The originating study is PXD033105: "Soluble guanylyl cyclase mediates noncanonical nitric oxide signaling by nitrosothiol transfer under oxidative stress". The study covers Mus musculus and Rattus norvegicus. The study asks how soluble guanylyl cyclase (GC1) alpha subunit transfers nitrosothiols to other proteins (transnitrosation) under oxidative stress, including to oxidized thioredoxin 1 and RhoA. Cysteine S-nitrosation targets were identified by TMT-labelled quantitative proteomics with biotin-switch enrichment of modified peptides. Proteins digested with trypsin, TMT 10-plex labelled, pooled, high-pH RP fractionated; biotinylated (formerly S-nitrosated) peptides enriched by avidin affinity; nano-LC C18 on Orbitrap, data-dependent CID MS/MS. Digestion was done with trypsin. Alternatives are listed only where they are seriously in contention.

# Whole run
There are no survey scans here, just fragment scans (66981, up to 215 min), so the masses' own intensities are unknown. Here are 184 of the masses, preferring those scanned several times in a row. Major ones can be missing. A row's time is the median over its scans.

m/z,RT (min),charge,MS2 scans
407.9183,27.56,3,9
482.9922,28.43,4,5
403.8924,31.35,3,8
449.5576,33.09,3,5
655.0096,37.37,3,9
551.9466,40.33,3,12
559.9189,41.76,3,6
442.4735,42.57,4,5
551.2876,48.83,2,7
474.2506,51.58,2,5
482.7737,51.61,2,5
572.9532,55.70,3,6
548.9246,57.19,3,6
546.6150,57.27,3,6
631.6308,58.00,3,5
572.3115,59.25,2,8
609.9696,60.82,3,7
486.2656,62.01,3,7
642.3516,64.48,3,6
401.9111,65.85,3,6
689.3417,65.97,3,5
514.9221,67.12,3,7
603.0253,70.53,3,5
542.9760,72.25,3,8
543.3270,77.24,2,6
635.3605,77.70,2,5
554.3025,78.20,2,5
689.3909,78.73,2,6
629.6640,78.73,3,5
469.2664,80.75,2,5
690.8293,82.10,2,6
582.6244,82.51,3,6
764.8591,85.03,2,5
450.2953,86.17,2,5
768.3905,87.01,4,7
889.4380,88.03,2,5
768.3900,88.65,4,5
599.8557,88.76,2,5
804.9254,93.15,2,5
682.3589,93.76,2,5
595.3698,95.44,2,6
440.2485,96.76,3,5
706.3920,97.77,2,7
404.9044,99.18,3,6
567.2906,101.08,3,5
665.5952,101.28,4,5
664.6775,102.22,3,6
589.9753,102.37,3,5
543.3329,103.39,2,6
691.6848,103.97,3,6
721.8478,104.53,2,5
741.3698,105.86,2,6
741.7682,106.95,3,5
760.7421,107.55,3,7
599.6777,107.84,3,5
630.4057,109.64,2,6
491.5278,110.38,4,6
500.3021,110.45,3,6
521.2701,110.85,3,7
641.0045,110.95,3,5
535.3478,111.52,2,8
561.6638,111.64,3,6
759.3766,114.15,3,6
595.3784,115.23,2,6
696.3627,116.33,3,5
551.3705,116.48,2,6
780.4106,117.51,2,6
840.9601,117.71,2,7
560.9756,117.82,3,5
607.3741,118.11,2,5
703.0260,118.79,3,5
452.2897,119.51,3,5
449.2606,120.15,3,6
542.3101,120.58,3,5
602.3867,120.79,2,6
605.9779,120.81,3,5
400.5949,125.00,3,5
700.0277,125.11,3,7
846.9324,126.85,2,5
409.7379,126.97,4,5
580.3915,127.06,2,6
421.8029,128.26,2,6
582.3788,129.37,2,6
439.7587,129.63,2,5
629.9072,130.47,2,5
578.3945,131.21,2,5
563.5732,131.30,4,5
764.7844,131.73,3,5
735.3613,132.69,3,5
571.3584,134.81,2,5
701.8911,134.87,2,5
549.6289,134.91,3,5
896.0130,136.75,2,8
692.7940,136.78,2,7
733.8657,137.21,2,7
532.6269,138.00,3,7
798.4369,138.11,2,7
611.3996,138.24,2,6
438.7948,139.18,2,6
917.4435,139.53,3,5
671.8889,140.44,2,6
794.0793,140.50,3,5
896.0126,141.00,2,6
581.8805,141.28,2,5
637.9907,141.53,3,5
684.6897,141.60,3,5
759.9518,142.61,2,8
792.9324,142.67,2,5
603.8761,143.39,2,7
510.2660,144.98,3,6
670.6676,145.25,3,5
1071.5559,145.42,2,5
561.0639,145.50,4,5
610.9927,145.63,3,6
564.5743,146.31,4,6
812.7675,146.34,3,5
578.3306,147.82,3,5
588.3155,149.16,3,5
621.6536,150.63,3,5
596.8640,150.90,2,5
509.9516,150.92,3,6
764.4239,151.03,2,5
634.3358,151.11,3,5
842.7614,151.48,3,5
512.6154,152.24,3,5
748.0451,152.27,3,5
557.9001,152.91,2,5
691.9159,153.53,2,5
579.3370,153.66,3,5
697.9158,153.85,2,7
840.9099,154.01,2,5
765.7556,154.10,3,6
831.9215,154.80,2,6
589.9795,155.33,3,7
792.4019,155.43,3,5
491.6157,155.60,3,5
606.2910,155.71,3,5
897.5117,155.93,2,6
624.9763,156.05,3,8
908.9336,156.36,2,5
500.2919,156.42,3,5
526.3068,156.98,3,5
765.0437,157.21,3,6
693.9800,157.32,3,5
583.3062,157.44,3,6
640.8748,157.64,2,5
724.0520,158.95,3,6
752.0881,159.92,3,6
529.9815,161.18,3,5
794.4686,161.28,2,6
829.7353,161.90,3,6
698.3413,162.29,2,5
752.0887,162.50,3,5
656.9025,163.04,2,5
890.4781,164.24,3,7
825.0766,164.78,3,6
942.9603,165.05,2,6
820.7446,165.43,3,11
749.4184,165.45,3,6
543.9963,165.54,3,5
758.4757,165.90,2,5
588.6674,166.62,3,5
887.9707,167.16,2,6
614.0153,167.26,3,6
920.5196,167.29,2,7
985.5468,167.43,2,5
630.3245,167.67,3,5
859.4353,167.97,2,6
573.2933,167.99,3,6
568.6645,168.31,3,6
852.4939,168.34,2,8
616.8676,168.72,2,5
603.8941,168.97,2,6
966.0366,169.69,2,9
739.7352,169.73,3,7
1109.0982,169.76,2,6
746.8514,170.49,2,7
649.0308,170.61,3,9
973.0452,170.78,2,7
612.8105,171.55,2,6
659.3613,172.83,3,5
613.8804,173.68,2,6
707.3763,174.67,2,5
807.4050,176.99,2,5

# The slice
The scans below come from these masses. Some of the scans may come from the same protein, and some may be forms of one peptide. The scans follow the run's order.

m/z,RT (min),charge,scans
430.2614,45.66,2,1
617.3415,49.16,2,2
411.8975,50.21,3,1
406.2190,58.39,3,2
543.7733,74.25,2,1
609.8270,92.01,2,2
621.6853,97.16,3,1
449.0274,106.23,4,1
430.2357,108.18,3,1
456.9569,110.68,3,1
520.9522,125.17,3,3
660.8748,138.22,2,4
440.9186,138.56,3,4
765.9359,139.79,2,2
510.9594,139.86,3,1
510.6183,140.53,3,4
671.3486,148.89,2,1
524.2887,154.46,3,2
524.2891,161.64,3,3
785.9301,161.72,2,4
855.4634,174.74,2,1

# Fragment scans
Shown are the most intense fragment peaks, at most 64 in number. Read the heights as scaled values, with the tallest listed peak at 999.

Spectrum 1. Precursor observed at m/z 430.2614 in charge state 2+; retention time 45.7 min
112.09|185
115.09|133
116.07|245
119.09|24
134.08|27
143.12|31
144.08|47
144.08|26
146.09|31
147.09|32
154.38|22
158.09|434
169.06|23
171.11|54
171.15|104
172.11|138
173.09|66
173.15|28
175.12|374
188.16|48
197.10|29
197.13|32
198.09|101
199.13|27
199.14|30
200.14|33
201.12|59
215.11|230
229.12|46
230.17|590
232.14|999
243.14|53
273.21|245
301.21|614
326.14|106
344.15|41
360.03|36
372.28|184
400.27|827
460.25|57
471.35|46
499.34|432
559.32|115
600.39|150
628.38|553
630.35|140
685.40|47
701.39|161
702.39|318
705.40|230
Best hit: not identified

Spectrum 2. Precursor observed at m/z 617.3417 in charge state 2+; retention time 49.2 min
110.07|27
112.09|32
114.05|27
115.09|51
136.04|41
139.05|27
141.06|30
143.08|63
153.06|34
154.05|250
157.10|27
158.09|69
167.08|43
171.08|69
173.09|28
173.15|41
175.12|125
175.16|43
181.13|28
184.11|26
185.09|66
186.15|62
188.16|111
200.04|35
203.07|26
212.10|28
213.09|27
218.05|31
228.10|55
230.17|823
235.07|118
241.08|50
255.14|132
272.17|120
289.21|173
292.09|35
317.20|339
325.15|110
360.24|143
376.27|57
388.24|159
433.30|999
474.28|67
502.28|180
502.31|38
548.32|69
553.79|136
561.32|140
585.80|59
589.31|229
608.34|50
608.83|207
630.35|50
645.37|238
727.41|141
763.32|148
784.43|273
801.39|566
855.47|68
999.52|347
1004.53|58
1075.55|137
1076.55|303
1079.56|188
Best hit: [TMT6plex]-SANSPDGK[TMT6plex] (prob. 99%)
Peak annotations:
m/z 157.10: internal SP-CO
m/z 167.08: internal SP-H2O
m/z 185.09: internal SP
m/z 213.09: internal PD
m/z 230.17: whole tag
m/z 289.21: a(1)
m/z 317.20: b(1)
m/z 360.24: a(2)
m/z 376.27: y(1)
m/z 388.24: b(2)
m/z 433.30: y(2)
m/z 474.28: a(3)
m/z 502.28: b(3)
m/z 548.32: y(3)
m/z 561.32: a(4)
m/z 589.31: b(4)
m/z 608.34: prec-H2O^2+
m/z 608.83: prec-NH3^2+
m/z 645.37: y(4)
m/z 801.39: b(6)

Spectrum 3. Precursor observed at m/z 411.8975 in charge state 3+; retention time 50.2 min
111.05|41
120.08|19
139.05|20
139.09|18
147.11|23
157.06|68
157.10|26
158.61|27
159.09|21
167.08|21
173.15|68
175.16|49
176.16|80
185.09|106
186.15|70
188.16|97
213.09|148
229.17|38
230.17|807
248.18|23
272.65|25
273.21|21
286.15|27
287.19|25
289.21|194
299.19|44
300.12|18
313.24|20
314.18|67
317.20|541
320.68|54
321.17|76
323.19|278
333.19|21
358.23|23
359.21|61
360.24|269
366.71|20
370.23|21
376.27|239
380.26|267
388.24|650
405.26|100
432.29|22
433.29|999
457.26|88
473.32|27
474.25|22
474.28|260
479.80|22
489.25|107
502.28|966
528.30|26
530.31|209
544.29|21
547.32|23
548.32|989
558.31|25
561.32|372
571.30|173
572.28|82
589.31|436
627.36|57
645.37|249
The same neutral mass as scan 2, in a different charge state. Recurring here: scan 2's b(1), b(2), b(3), b(4), y(1), y(2), y(3) and y(4).
Best hit: [TMT6plex]-SANSPDGK[TMT6plex] (prob. 99%)
Peak annotations:
m/z 157.10: internal SP-CO
m/z 167.08: internal SP-H2O
m/z 185.09: internal SP
m/z 213.09: internal PD
m/z 230.17: whole tag
m/z 289.21: a(1)
m/z 300.12: internal SPD
m/z 314.18: y(4)-H2O^2+
m/z 317.20: b(1)
m/z 323.19: y(4)^2+
m/z 360.24: a(2)
m/z 366.71: y(5)^2+
m/z 370.23: b(2)-H2O
m/z 376.27: y(1)
m/z 388.24: b(2)
m/z 433.29: y(2)
m/z 474.28: a(3)
m/z 502.28: b(3)
m/z 530.31: y(3)-H2O
m/z 548.32: y(3)
m/z 561.32: a(4)
m/z 571.30: b(4)-H2O
m/z 572.28: b(4)-NH3
m/z 589.31: b(4)
m/z 627.36: y(4)-H2O
m/z 645.37: y(4)

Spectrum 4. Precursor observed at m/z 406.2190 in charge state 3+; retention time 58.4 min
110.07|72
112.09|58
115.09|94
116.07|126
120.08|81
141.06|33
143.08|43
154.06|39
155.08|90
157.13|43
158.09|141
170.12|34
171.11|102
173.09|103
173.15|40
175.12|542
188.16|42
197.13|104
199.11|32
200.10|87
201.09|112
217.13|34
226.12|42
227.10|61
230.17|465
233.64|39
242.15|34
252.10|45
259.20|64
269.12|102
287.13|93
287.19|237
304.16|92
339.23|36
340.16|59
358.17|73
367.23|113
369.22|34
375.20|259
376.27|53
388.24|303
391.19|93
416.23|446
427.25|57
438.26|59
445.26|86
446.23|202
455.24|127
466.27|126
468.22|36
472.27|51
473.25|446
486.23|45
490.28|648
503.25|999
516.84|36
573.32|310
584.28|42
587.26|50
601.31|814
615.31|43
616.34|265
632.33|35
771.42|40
Best hit: [TMT6plex]-GEGQLGAAER (prob. 99%)
Peak annotations:
m/z 112.09: Imm-R-NH3
m/z 115.09: internal AA-CO
m/z 143.08: internal AA
m/z 158.09: y(1)-NH3
m/z 171.11: internal LG
m/z 173.09: internal AE-CO
m/z 175.12: y(1)
m/z 200.10: internal GAA
m/z 201.09: internal AE
m/z 230.17: whole tag
m/z 242.15: internal QL
m/z 259.20: a(1)
m/z 287.13: y(2)-NH3
m/z 287.19: b(1)
m/z 304.16: y(2)
m/z 358.17: y(3)-NH3
m/z 375.20: y(3)
m/z 388.24: a(2)
m/z 416.23: b(2)
m/z 445.26: a(3)
m/z 446.23: y(4)
m/z 455.24: b(3)-H2O
m/z 473.25: b(3)
m/z 486.23: y(5)-NH3
m/z 503.25: y(5)
m/z 573.32: a(4)
m/z 584.28: b(4)-NH3
m/z 601.31: b(4)
m/z 616.34: y(6)
m/z 771.42: b(6)

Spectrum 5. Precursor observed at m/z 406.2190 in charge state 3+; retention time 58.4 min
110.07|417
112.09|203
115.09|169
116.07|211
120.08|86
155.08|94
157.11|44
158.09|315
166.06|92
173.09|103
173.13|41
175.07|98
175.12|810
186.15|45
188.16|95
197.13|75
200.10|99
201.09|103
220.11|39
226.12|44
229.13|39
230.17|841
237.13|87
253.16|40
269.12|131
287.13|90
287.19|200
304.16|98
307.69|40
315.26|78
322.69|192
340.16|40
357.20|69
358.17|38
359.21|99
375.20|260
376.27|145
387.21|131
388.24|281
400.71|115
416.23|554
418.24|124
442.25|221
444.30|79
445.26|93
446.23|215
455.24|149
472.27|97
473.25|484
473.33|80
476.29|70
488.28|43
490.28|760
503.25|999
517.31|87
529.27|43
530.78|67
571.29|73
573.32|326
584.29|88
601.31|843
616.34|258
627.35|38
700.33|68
The same precursor as scan 4 and at about the same time. Recurring here: scan 4's b(3), b(4), y(1), y(2), y(3), y(4), y(5) and y(6).
Best hit: [TMT6plex]-GEGQLGAAER (prob. 99%)
Peak annotations:
m/z 112.09: Imm-R-NH3
m/z 157.11: y(1)-H2O
m/z 158.09: y(1)-NH3
m/z 173.09: internal AE-CO
m/z 175.12: y(1)
m/z 200.10: internal GAA
m/z 201.09: internal AE
m/z 230.17: whole tag
m/z 287.13: y(2)-NH3
m/z 287.19: b(1)
m/z 304.16: y(2)
m/z 358.17: y(3)-NH3
m/z 375.20: y(3)
m/z 388.24: a(2)
m/z 416.23: b(2)
m/z 445.26: a(3)
m/z 446.23: y(4)
m/z 455.24: b(3)-H2O
m/z 473.25: b(3)
m/z 503.25: y(5)
m/z 573.32: a(4)
m/z 584.29: b(4)-NH3
m/z 601.31: b(4)
m/z 616.34: y(6)

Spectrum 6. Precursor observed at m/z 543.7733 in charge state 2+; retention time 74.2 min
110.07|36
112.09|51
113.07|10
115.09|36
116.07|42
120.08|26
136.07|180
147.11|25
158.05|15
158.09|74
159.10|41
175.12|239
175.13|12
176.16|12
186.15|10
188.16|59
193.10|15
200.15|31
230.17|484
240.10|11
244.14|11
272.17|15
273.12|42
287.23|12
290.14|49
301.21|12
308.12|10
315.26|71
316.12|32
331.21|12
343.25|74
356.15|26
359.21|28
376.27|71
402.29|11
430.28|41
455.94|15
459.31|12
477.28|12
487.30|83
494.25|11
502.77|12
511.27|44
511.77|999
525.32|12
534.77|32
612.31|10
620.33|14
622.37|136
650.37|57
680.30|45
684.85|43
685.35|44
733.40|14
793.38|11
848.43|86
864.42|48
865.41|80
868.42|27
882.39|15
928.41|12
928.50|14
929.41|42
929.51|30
Best hit: [TMT6plex]-ISGYM[Oxidation]DR (prob. 99%)
Peak annotations:
m/z 112.09: Imm-R-NH3
m/z 136.07: Imm-Y
m/z 158.09: y(1)-NH3
m/z 175.12: y(1)
m/z 230.17: whole tag
m/z 273.12: y(2)-NH3
m/z 290.14: y(2)
m/z 308.12: internal SGY
m/z 315.26: a(1)
m/z 343.25: b(1)
m/z 402.29: a(2)
m/z 430.28: b(2)
m/z 459.31: a(3)
m/z 487.30: b(3)
m/z 511.77: prec-CH4SO^2+
m/z 534.77: prec-H2O^2+
m/z 622.37: a(4)
m/z 650.37: b(4)
m/z 680.30: y(6)-CH4SO
m/z 733.40: b(5)-CH4SO
m/z 848.43: b(6)-CH4SO

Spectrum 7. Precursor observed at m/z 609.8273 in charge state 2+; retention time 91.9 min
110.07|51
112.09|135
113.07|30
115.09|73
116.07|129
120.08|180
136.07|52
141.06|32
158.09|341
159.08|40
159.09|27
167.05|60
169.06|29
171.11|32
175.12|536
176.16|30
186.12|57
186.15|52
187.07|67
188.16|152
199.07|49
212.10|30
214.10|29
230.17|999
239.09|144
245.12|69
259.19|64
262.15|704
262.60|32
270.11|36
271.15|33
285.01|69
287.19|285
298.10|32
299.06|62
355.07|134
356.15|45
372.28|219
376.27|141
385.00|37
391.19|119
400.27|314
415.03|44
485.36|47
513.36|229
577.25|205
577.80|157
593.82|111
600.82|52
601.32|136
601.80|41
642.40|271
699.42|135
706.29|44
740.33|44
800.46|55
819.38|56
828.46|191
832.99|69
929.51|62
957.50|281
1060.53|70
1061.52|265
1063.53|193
Best hit: [TMT6plex]-AVELDAESR (prob. 60%) or [TMT6plex]-AVLEDAESR (prob. 35%)
The order of two neighbouring residues is in doubt.
Peak annotations (top candidate):
m/z 112.09: Imm-R-NH3
m/z 158.09: y(1)-NH3
m/z 159.08: internal DA-CO
m/z 175.12: y(1)
m/z 187.07: internal DA
m/z 230.17: whole tag
m/z 245.12: y(2)-NH3
m/z 262.15: y(2)
m/z 372.28: a(2)
m/z 391.19: y(3)
m/z 400.27: b(2)
m/z 577.25: y(5)
m/z 600.82: prec-H2O^2+
m/z 642.40: b(4)
m/z 800.46: a(6)
m/z 819.38: y(7)
m/z 828.46: b(6)
m/z 929.51: a(7)
m/z 957.50: b(7)

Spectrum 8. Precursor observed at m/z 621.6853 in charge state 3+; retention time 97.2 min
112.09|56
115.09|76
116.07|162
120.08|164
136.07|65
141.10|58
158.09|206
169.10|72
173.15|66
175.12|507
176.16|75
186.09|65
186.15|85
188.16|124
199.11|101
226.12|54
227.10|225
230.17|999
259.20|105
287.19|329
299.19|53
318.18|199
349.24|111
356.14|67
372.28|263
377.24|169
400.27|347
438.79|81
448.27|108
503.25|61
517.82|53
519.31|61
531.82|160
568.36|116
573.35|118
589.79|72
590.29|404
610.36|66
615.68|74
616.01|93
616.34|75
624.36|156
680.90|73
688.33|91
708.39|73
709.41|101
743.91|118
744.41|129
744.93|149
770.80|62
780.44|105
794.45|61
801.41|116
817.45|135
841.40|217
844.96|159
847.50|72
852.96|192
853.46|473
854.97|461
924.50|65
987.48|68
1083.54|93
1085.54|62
Relative to scan 4, this peptide measures about 646.40 Da heavier. The peaks in common include scan 4's y(1), y(5) and y(6).
Best hit: [TMT6plex]-FAAK[TMT6plex]GEGQLGAAER (prob. 99%)
Peak annotations:
m/z 112.09: Imm-R-NH3
m/z 120.08: Imm-F
m/z 158.09: y(1)-NH3
m/z 175.12: y(1)
m/z 230.17: whole tag
m/z 349.24: a(1)
m/z 377.24: b(1)
m/z 438.79: b(4)^2+
m/z 448.27: b(2)
m/z 503.25: y(5)
m/z 519.31: b(3)
m/z 531.82: b(6)^2+
m/z 615.68: prec-H2O^3+
m/z 616.01: prec-NH3^3+
m/z 616.34: y(6)
m/z 624.36: b(8)^2+
m/z 680.90: b(9)^2+
m/z 708.39: y(12)^2+
m/z 709.41: b(10)^2+
m/z 743.91: y(13)^2+
m/z 744.41: y(13)^2+ iso1
m/z 744.93: b(11)^2+
m/z 780.44: b(12)^2+
m/z 801.41: y(8)
m/z 844.96: b(13)^2+
m/z 987.48: y(10)

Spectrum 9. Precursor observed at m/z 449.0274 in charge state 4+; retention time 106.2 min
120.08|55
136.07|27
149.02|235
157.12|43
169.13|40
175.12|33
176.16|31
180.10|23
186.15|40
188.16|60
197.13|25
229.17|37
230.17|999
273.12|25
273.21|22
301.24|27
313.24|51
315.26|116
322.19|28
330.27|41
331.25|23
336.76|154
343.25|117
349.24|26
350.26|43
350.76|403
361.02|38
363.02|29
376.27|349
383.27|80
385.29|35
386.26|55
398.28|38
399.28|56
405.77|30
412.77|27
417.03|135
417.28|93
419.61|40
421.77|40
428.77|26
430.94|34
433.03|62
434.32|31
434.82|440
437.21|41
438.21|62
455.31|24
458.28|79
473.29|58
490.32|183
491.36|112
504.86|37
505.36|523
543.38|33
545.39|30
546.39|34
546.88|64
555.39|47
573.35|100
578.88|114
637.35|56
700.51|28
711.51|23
Best hit: [TMT6plex]-IK[TMT6plex]PVLM[Oxidation]M[Oxidation]NK[TMT6plex] (prob. 99%)
Peak annotations:
m/z 230.17: whole tag
m/z 315.26: a(1)
m/z 343.25: b(1)
m/z 350.76: b(2)^2+
m/z 376.27: y(1)
m/z 399.28: b(3)^2+
m/z 433.03: prec-CH4SO^4+
m/z 473.29: y(2)-NH3
m/z 490.32: y(2)
m/z 505.36: b(5)^2+
m/z 573.35: y(3)-CH4SO
m/z 578.88: b(6)^2+
m/z 637.35: y(3)
m/z 700.51: b(2)

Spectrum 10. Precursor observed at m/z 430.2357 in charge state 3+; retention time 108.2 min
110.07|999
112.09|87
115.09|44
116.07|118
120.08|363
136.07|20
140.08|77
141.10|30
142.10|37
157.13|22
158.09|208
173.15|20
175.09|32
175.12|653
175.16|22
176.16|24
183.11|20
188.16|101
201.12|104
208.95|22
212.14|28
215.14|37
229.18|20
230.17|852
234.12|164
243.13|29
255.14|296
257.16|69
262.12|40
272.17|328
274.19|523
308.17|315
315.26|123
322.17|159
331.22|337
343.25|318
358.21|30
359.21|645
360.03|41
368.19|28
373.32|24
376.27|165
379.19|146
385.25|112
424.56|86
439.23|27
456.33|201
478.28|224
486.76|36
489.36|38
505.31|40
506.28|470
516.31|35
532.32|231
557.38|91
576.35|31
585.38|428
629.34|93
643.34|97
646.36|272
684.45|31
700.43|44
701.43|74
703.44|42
Best hit: [TMT6plex]-EFHNFIPR (prob. 99%)
Peak annotations:
m/z 110.07: Imm-H
m/z 112.09: Imm-R-NH3
m/z 120.08: Imm-F
m/z 158.09: y(1)-NH3
m/z 175.12: y(1)
m/z 230.17: whole tag
m/z 234.12: internal NF-CO
m/z 255.14: y(2)-NH3
m/z 262.12: internal NF
m/z 272.17: y(2)
m/z 322.17: b(3)^2+
m/z 331.22: a(1)
m/z 359.21: b(1)
m/z 379.19: b(4)^2+
m/z 385.25: y(3)
m/z 424.56: prec-NH3^3+
m/z 478.28: a(2)
m/z 506.28: b(2)
m/z 532.32: y(4)
m/z 629.34: y(5)-NH3
m/z 643.34: b(3)
m/z 646.36: y(5)

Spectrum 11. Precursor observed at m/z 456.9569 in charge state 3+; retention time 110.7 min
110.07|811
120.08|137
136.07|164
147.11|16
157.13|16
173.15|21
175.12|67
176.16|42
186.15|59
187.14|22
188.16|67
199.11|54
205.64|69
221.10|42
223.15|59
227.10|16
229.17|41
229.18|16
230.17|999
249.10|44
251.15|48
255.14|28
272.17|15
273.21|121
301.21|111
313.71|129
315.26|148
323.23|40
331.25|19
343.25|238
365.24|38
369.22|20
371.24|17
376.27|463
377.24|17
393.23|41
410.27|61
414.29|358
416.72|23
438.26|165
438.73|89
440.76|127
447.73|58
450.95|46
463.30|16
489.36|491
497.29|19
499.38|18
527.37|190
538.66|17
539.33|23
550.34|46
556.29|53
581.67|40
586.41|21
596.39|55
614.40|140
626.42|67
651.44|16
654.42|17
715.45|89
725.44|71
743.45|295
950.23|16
Best hit: [TMT6plex]-IALSEHLK[TMT6plex] (prob. 99%)
Peak annotations:
m/z 110.07: Imm-H
m/z 223.15: internal HL-CO
m/z 230.17: whole tag
m/z 251.15: internal HL
m/z 313.71: y(3)^2+
m/z 315.26: a(1)
m/z 343.25: b(1)
m/z 369.22: y(4)-H2O^2+
m/z 376.27: y(1)
m/z 414.29: b(2)
m/z 440.76: b(6)^2+
m/z 450.95: prec-H2O^3+
m/z 489.36: y(2)
m/z 497.29: b(7)^2+
m/z 499.38: a(3)
m/z 527.37: b(3)
m/z 586.41: a(4)
m/z 596.39: b(4)-H2O
m/z 614.40: b(4)
m/z 626.42: y(3)
m/z 715.45: a(5)
m/z 725.44: b(5)-H2O
m/z 743.45: b(5)

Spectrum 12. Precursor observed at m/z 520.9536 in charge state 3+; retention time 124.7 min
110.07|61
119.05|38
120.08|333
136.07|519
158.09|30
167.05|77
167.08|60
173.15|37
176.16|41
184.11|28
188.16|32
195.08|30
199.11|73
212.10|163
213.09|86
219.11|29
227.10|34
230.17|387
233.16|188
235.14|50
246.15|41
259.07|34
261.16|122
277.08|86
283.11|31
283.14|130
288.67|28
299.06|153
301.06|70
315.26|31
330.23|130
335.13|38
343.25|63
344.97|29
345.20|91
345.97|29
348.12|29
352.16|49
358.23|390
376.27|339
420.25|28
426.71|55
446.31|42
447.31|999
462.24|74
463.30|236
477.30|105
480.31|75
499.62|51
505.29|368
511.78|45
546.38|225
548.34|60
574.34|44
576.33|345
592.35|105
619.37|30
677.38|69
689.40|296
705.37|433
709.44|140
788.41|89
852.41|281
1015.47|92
Best hit: [TMT6plex]-QFAEM[Oxidation]YVAK[TMT6plex] (prob. 99%)
Peak annotations:
m/z 120.08: Imm-F
m/z 136.07: Imm-Y
m/z 219.11: internal FA
m/z 230.17: whole tag
m/z 259.07: internal EM[Oxidation]-H2O
m/z 277.08: internal EM[Oxidation]
m/z 330.23: a(1)
m/z 348.12: internal AEM[Oxidation]
m/z 358.23: b(1)
m/z 376.27: y(1)
m/z 447.31: y(2)
m/z 477.30: a(2)
m/z 499.62: prec-CH4SO^3+
m/z 505.29: b(2)
m/z 546.38: y(3)
m/z 548.34: a(3)
m/z 576.33: b(3)
m/z 677.38: a(4)
m/z 705.37: b(4)
m/z 709.44: y(4)
m/z 788.41: b(5)-CH4SO
m/z 852.41: b(5)
m/z 1015.47: b(6)

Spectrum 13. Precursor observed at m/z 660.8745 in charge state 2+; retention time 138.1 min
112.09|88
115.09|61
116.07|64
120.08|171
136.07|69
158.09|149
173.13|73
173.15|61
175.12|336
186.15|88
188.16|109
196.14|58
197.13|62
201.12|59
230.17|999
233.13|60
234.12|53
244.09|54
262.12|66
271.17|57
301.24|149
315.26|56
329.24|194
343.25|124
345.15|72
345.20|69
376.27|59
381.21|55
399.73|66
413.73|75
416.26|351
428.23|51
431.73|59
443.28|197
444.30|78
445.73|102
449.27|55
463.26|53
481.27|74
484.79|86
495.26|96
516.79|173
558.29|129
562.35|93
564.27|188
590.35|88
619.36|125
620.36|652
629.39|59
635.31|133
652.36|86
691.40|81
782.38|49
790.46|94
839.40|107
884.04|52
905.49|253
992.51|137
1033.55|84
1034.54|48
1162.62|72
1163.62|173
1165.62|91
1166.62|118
Best hit: [TMT6plex]-VNFTVDQIR (prob. 99%)
Peak annotations:
m/z 112.09: Imm-R-NH3
m/z 120.08: Imm-F
m/z 158.09: y(1)-NH3
m/z 175.12: y(1)
m/z 230.17: whole tag
m/z 271.17: y(2)-NH3
m/z 301.24: a(1)
m/z 329.24: b(1)
m/z 416.26: y(3)
m/z 443.28: b(2)
m/z 562.35: a(3)
m/z 590.35: b(3)
m/z 652.36: prec-NH3^2+
m/z 691.40: b(4)
m/z 790.46: b(5)
m/z 905.49: b(6)
m/z 992.51: y(8)
m/z 1033.55: b(7)

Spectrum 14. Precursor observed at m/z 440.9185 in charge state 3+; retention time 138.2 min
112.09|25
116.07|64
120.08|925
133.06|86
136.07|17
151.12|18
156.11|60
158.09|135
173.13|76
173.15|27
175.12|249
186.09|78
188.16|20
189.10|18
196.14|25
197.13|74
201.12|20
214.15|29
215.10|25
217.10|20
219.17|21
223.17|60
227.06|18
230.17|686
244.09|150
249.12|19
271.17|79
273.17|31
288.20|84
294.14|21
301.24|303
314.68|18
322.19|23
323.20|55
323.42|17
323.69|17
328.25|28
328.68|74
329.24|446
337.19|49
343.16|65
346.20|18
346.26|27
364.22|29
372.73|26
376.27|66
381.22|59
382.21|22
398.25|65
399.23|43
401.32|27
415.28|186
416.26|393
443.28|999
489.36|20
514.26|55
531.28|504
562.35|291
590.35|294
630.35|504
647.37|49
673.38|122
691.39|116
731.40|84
Same neutral mass as scan 13, at another charge and at about the same time. The peaks in common include scan 13's b(1), b(2), b(3), b(4), y(1) and y(3).
Best hit: [TMT6plex]-VNFTVDQIR (prob. 99%)
Peak annotations:
m/z 112.09: Imm-R-NH3
m/z 120.08: Imm-F
m/z 158.09: y(1)-NH3
m/z 173.13: internal TV-CO
m/z 175.12: y(1)
m/z 201.12: internal TV
m/z 215.10: internal VD
m/z 230.17: whole tag
m/z 244.09: internal DQ
m/z 249.12: internal FT
m/z 271.17: y(2)-NH3
m/z 288.20: y(2)
m/z 301.24: a(1)
m/z 329.24: b(1)
m/z 343.16: internal VDQ
m/z 399.23: y(3)-NH3
m/z 415.28: a(2)
m/z 416.26: y(3)
m/z 443.28: b(2)
m/z 514.26: y(4)-NH3
m/z 531.28: y(4)
m/z 562.35: a(3)
m/z 590.35: b(3)
m/z 630.35: y(5)
m/z 673.38: b(4)-H2O
m/z 691.39: b(4)
m/z 731.40: y(6)

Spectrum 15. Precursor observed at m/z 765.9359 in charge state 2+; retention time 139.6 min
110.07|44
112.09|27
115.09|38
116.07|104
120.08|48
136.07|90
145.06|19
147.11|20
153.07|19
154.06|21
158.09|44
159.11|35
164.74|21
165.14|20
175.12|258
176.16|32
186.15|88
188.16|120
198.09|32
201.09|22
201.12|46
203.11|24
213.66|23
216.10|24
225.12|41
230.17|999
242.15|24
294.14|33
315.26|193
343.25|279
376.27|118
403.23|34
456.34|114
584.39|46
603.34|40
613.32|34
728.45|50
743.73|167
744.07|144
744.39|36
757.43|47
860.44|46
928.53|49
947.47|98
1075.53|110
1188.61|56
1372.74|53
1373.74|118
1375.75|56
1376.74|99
Best hit: [TMT6plex]-LLQSGAELSVER (prob. 99%)
Peak annotations:
m/z 112.09: Imm-R-NH3
m/z 158.09: y(1)-NH3
m/z 175.12: y(1)
m/z 198.09: internal SGA-H2O
m/z 216.10: internal SGA
m/z 230.17: whole tag
m/z 315.26: a(1)
m/z 343.25: b(1)
m/z 403.23: y(3)
m/z 456.34: b(2)
m/z 584.39: b(3)
m/z 603.34: y(5)
m/z 728.45: b(5)
m/z 757.43: prec-NH3^2+
m/z 860.44: y(8)
m/z 928.53: b(7)
m/z 947.47: y(9)
m/z 1075.53: y(10)
m/z 1188.61: y(11)

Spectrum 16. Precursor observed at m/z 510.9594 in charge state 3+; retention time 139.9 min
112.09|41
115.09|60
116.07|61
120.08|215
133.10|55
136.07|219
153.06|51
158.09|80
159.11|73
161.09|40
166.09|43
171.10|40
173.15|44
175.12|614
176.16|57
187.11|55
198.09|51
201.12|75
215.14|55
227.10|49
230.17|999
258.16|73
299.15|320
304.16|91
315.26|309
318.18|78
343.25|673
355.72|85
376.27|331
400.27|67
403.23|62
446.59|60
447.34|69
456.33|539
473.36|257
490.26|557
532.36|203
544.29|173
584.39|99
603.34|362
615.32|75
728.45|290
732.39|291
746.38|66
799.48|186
The same neutral mass as scan 15, in a different charge state and at about the same time. Shared peaks include scan 15's b(1), b(2), b(3), b(5), y(1), y(3) and y(5).
Best hit: [TMT6plex]-LLQSGAELSVER (prob. 99%)
Peak annotations:
m/z 112.09: Imm-R-NH3
m/z 158.09: y(1)-NH3
m/z 159.11: internal SV-CO
m/z 175.12: y(1)
m/z 187.11: internal SV
m/z 201.12: internal LS
m/z 230.17: whole tag
m/z 304.16: y(2)
m/z 315.26: a(1)
m/z 343.25: b(1)
m/z 403.23: y(3)
m/z 456.33: b(2)
m/z 490.26: y(4)
m/z 584.39: b(3)
m/z 603.34: y(5)
m/z 728.45: b(5)
m/z 732.39: y(6)
m/z 799.48: b(6)

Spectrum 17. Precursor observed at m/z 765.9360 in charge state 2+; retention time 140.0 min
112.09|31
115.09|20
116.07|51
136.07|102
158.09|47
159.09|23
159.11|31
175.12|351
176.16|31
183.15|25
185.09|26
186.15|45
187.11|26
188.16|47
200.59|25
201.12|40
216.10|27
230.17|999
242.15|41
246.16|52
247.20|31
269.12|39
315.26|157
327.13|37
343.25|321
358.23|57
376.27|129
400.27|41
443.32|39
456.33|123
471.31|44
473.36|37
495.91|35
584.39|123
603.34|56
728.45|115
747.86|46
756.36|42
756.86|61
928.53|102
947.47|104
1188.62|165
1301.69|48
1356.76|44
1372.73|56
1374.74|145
The same precursor as scan 15 and at about the same time. The peaks in common include scan 15's b(2), b(3), b(5), b(7), y(1), y(5), y(9) and y(11).
Best hit: [TMT6plex]-LLQSGAELSVER (prob. 99%)
Peak annotations:
m/z 112.09: Imm-R-NH3
m/z 158.09: y(1)-NH3
m/z 159.11: internal SV-CO
m/z 175.12: y(1)
m/z 187.11: internal SV
m/z 201.12: internal LS
m/z 216.10: internal QS
m/z 230.17: whole tag
m/z 242.15: internal LQ
m/z 315.26: a(1)
m/z 343.25: b(1)
m/z 456.33: b(2)
m/z 584.39: b(3)
m/z 603.34: y(5)
m/z 728.45: b(5)
m/z 928.53: b(7)
m/z 947.47: y(9)
m/z 1188.62: y(11)
m/z 1356.76: b(11)

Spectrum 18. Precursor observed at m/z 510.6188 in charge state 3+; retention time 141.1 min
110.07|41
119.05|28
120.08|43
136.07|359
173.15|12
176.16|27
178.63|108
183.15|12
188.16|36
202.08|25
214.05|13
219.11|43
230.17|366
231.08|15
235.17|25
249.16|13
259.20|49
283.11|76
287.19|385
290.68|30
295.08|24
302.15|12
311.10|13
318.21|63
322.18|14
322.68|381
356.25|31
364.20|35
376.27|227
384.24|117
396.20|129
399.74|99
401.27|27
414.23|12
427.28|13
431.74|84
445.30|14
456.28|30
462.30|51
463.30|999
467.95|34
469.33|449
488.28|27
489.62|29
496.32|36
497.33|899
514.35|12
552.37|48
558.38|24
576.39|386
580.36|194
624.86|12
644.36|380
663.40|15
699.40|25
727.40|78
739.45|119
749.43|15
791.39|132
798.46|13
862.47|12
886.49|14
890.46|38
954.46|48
Best hit: [TMT6plex]-GPLM[Oxidation]M[Oxidation]YISK[TMT6plex] (prob. 99%)
Peak annotations:
m/z 136.07: Imm-Y
m/z 230.17: whole tag
m/z 259.20: a(1)
m/z 283.11: internal M[Oxidation]Y-CO
m/z 287.19: b(1)
m/z 295.08: internal M[Oxidation]M[Oxidation]
m/z 311.10: internal M[Oxidation]Y
m/z 356.25: a(2)
m/z 376.27: y(1)
m/z 384.24: b(2)
m/z 445.30: y(2)-H2O
m/z 463.30: y(2)
m/z 469.33: a(3)
m/z 497.33: b(3)
m/z 558.38: y(3)-H2O
m/z 576.39: y(3)
m/z 580.36: b(4)-CH4SO
m/z 644.36: b(4)
m/z 727.40: b(5)-CH4SO
m/z 739.45: y(4)
m/z 791.39: b(5)
m/z 886.49: y(5)
m/z 890.46: b(6)-CH4SO
m/z 954.46: b(6)

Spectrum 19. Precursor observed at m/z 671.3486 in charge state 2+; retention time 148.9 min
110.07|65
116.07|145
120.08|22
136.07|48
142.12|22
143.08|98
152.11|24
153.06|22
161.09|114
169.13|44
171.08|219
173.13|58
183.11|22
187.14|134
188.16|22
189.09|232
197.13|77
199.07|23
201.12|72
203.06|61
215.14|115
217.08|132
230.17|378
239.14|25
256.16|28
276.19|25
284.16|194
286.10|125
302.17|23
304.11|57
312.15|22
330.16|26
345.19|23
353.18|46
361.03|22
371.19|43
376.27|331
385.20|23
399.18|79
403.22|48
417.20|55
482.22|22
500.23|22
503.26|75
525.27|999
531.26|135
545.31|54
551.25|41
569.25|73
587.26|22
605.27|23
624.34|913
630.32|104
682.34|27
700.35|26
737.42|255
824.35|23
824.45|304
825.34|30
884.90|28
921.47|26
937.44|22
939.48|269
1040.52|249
Best hit: STLTDSLVC[Methylthio]K[TMT6plex] (prob. 99%)
Peak annotations:
m/z 161.09: a(2)
m/z 171.08: b(2)-H2O
m/z 173.13: internal SL-CO
m/z 183.11: internal SL-H2O
m/z 187.14: internal TL-CO
m/z 189.09: b(2)
m/z 197.13: internal TL-H2O
m/z 199.07: internal TD-H2O
m/z 201.12: internal SL
m/z 203.06: internal DS
m/z 215.14: internal TL
m/z 217.08: internal TD
m/z 230.17: whole tag
m/z 284.16: b(3)-H2O
m/z 286.10: internal TDS-H2O
m/z 302.17: b(3)
m/z 304.11: internal TDS
m/z 312.15: internal LTD-H2O
m/z 330.16: internal LTD
m/z 376.27: y(1)
m/z 385.20: b(4)-H2O
m/z 403.22: b(4)
m/z 417.20: internal LTDS
m/z 500.23: b(5)-H2O
m/z 525.27: y(2)
m/z 587.26: b(6)-H2O
m/z 605.27: b(6)
m/z 624.34: y(3)
m/z 700.35: b(7)-H2O
m/z 737.42: y(4)
m/z 824.45: y(5)
m/z 921.47: y(6)-H2O
m/z 939.48: y(6)
m/z 1040.52: y(7)

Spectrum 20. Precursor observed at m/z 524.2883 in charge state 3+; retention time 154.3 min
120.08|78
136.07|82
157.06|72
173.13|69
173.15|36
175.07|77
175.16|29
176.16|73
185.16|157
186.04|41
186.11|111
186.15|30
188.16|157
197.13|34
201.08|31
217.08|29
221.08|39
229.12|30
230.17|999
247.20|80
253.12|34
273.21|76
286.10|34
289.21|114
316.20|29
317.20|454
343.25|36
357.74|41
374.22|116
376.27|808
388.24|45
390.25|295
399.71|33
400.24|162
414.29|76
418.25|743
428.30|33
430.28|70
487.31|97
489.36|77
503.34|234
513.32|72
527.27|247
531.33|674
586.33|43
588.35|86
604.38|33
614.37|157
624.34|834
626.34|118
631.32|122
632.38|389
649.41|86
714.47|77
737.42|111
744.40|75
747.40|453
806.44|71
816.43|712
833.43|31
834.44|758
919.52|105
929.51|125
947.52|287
Against scan 19, the neutral mass is about 229.16 Da heavier. Shared peaks include scan 19's y(1), y(3) and y(4). Moved by the same mass: scan 19's b(2) to 418.25, b(3) to 531.33, b(4) to 632.38, b(6) to 834.44.
Best hit: [TMT6plex]-STLTDSLVC[Methylthio]K[TMT6plex] (prob. 99%)
Peak annotations:
m/z 217.08: internal TD
m/z 230.17: whole tag
m/z 289.21: a(1)
m/z 317.20: b(1)
m/z 376.27: y(1)
m/z 390.25: a(2)
m/z 400.24: b(2)-H2O
m/z 418.25: b(2)
m/z 503.34: a(3)
m/z 513.32: b(3)-H2O
m/z 531.33: b(3)
m/z 604.38: a(4)
m/z 614.37: b(4)-H2O
m/z 624.34: y(3)
m/z 632.38: b(4)
m/z 737.42: y(4)
m/z 747.40: b(5)
m/z 806.44: y(5)-H2O
m/z 816.43: b(6)-H2O
m/z 834.44: b(6)
m/z 919.52: a(7)
m/z 929.51: b(7)-H2O
m/z 947.52: b(7)

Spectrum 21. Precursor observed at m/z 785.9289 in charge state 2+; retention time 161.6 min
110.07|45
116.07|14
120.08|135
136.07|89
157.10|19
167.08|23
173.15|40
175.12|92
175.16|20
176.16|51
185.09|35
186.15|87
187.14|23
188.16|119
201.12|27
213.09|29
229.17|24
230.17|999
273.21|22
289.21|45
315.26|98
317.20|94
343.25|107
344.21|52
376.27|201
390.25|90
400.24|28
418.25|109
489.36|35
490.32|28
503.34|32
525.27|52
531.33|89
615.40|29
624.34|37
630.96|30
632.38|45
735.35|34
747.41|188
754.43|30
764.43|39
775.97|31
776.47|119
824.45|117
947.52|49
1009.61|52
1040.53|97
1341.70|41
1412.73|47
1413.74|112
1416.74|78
The same neutral mass as scan 20, at another charge, but 7 min later. Recurring here: scan 20's b(1), b(2), b(3), b(4), b(5), b(7), y(1) and y(3).
Best hit: [TMT6plex]-STLTDSLVC[Methylthio]K[TMT6plex] (prob. 99%)
Peak annotations:
m/z 230.17: whole tag
m/z 289.21: a(1)
m/z 317.20: b(1)
m/z 376.27: y(1)
m/z 390.25: a(2)
m/z 400.24: b(2)-H2O
m/z 418.25: b(2)
m/z 503.34: a(3)
m/z 525.27: y(2)
m/z 531.33: b(3)
m/z 624.34: y(3)
m/z 632.38: b(4)
m/z 747.41: b(5)
m/z 824.45: y(5)
m/z 947.52: b(7)
m/z 1040.53: y(7)

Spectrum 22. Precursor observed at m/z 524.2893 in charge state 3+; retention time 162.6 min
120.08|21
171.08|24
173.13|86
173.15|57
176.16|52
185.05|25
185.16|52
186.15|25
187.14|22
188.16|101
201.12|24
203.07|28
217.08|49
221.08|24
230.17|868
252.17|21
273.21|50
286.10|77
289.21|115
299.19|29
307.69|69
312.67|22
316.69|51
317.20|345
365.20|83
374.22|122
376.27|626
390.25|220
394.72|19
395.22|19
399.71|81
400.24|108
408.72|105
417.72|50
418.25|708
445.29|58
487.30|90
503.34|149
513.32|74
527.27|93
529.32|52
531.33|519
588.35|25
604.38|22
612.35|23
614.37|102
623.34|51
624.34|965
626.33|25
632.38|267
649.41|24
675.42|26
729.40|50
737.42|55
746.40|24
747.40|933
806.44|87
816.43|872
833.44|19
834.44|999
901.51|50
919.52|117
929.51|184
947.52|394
The same neutral mass as scan 21, at another charge. The peaks in common include scan 21's b(1), b(2), b(3), b(4), b(5), b(7), y(1) and y(3).
Best hit: [TMT6plex]-STLTDSLVC[Methylthio]K[TMT6plex] (prob. 99%)
Peak annotations:
m/z 173.13: internal SL-CO
m/z 185.05: internal DS-H2O
m/z 201.12: internal SL
m/z 203.07: internal DS
m/z 217.08: internal TD
m/z 230.17: whole tag
m/z 289.21: a(1)
m/z 312.67: y(3)^2+
m/z 317.20: b(1)
m/z 376.27: y(1)
m/z 390.25: a(2)
m/z 400.24: b(2)-H2O
m/z 418.25: b(2)
m/z 503.34: a(3)
m/z 513.32: b(3)-H2O
m/z 531.33: b(3)
m/z 604.38: a(4)
m/z 614.37: b(4)-H2O
m/z 624.34: y(3)
m/z 632.38: b(4)
m/z 729.40: b(5)-H2O
m/z 737.42: y(4)
m/z 747.40: b(5)
m/z 806.44: y(5)-H2O
m/z 816.43: b(6)-H2O
m/z 834.44: b(6)
m/z 919.52: a(7)
m/z 929.51: b(7)-H2O
m/z 947.52: b(7)

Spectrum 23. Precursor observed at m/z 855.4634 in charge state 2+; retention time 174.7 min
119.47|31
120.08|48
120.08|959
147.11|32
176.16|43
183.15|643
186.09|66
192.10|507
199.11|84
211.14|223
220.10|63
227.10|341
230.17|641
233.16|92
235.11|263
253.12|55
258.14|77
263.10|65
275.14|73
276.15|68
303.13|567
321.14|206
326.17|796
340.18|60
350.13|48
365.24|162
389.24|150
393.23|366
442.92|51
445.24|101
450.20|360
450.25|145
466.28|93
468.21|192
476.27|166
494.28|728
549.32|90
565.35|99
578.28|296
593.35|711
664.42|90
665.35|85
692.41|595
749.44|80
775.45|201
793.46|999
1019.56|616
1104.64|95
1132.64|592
Best hit: [TMT6plex]-YTVVTPELPIDFS (prob. 99%)
Peak annotations:
m/z 120.08: Imm-F
m/z 183.15: internal LP-CO
m/z 199.11: internal TP
m/z 211.14: internal LP
m/z 227.10: internal PE
m/z 230.17: whole tag
m/z 235.11: y(2)-H2O
m/z 253.12: y(2)
m/z 263.10: internal DF
m/z 326.17: internal PID
m/z 340.18: internal PEL
m/z 350.13: y(3)-H2O
m/z 365.24: a(1)
m/z 393.23: b(1)
m/z 466.28: a(2)
m/z 476.27: b(2)-H2O
m/z 494.28: b(2)
m/z 565.35: a(3)
m/z 578.28: y(5)
m/z 593.35: b(3)
m/z 664.42: a(4)
m/z 665.35: internal PELPID
m/z 692.41: b(4)
m/z 775.45: b(5)-H2O
m/z 793.46: b(5)
m/z 1019.56: b(7)
m/z 1104.64: a(8)
m/z 1132.64: b(8)

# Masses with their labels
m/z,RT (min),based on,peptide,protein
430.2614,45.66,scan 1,unassigned,-
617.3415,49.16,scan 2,[TMT6plex]-SANSPDGK[TMT6plex],Eef2
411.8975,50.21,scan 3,[TMT6plex]-SANSPDGK[TMT6plex],Eef2
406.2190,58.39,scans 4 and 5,[TMT6plex]-GEGQLGAAER,Eef2
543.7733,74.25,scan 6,[TMT6plex]-ISGYM[Oxidation]DR,Mitd1
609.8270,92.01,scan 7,[TMT6plex]-AVELDAESR (uncertain),"Mitd1, if the peptide is right"
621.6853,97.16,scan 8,[TMT6plex]-FAAK[TMT6plex]GEGQLGAAER,Eef2
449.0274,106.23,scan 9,[TMT6plex]-IK[TMT6plex]PVLM[Oxidation]M[Oxidation]NK[TMT6plex],Eef2
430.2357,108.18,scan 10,[TMT6plex]-EFHNFIPR,Tmem135
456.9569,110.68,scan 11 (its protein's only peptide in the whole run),[TMT6plex]-IALSEHLK[TMT6plex],Ednra (rests on one peptide)
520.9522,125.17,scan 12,[TMT6plex]-QFAEM[Oxidation]YVAK[TMT6plex],Eef2
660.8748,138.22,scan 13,[TMT6plex]-VNFTVDQIR,Eef2
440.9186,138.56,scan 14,[TMT6plex]-VNFTVDQIR,Eef2
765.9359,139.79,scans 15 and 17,[TMT6plex]-LLQSGAELSVER,Dym
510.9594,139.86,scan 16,[TMT6plex]-LLQSGAELSVER,Dym
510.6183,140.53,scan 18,[TMT6plex]-GPLM[Oxidation]M[Oxidation]YISK[TMT6plex],Eef2
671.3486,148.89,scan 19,STLTDSLVC[Methylthio]K[TMT6plex],Eef2
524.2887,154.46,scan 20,[TMT6plex]-STLTDSLVC[Methylthio]K[TMT6plex],Eef2
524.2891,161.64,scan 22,[TMT6plex]-STLTDSLVC[Methylthio]K[TMT6plex],Eef2
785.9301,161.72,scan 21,[TMT6plex]-STLTDSLVC[Methylthio]K[TMT6plex],Eef2
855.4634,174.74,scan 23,[TMT6plex]-YTVVTPELPIDFS,Tmem135

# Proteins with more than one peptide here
- Scans 2, 3, 4, 5, 8, 9, 12, 13, 14, 18, 19, 20, 21 and 22: 8 peptides of Elongation factor 2 (Eef2, P05197, Rattus norvegicus). These scans cover residues 2-10, 33-42, 151-159, 227-249, 276-283 and 392-400 of its 858 residues.
- Scans 10 and 23: 2 peptides of Transmembrane protein 135 (Tmem135, Q5U4F4, Rattus norvegicus). These scans cover residues 434-441 and 446-458 of its 458 residues.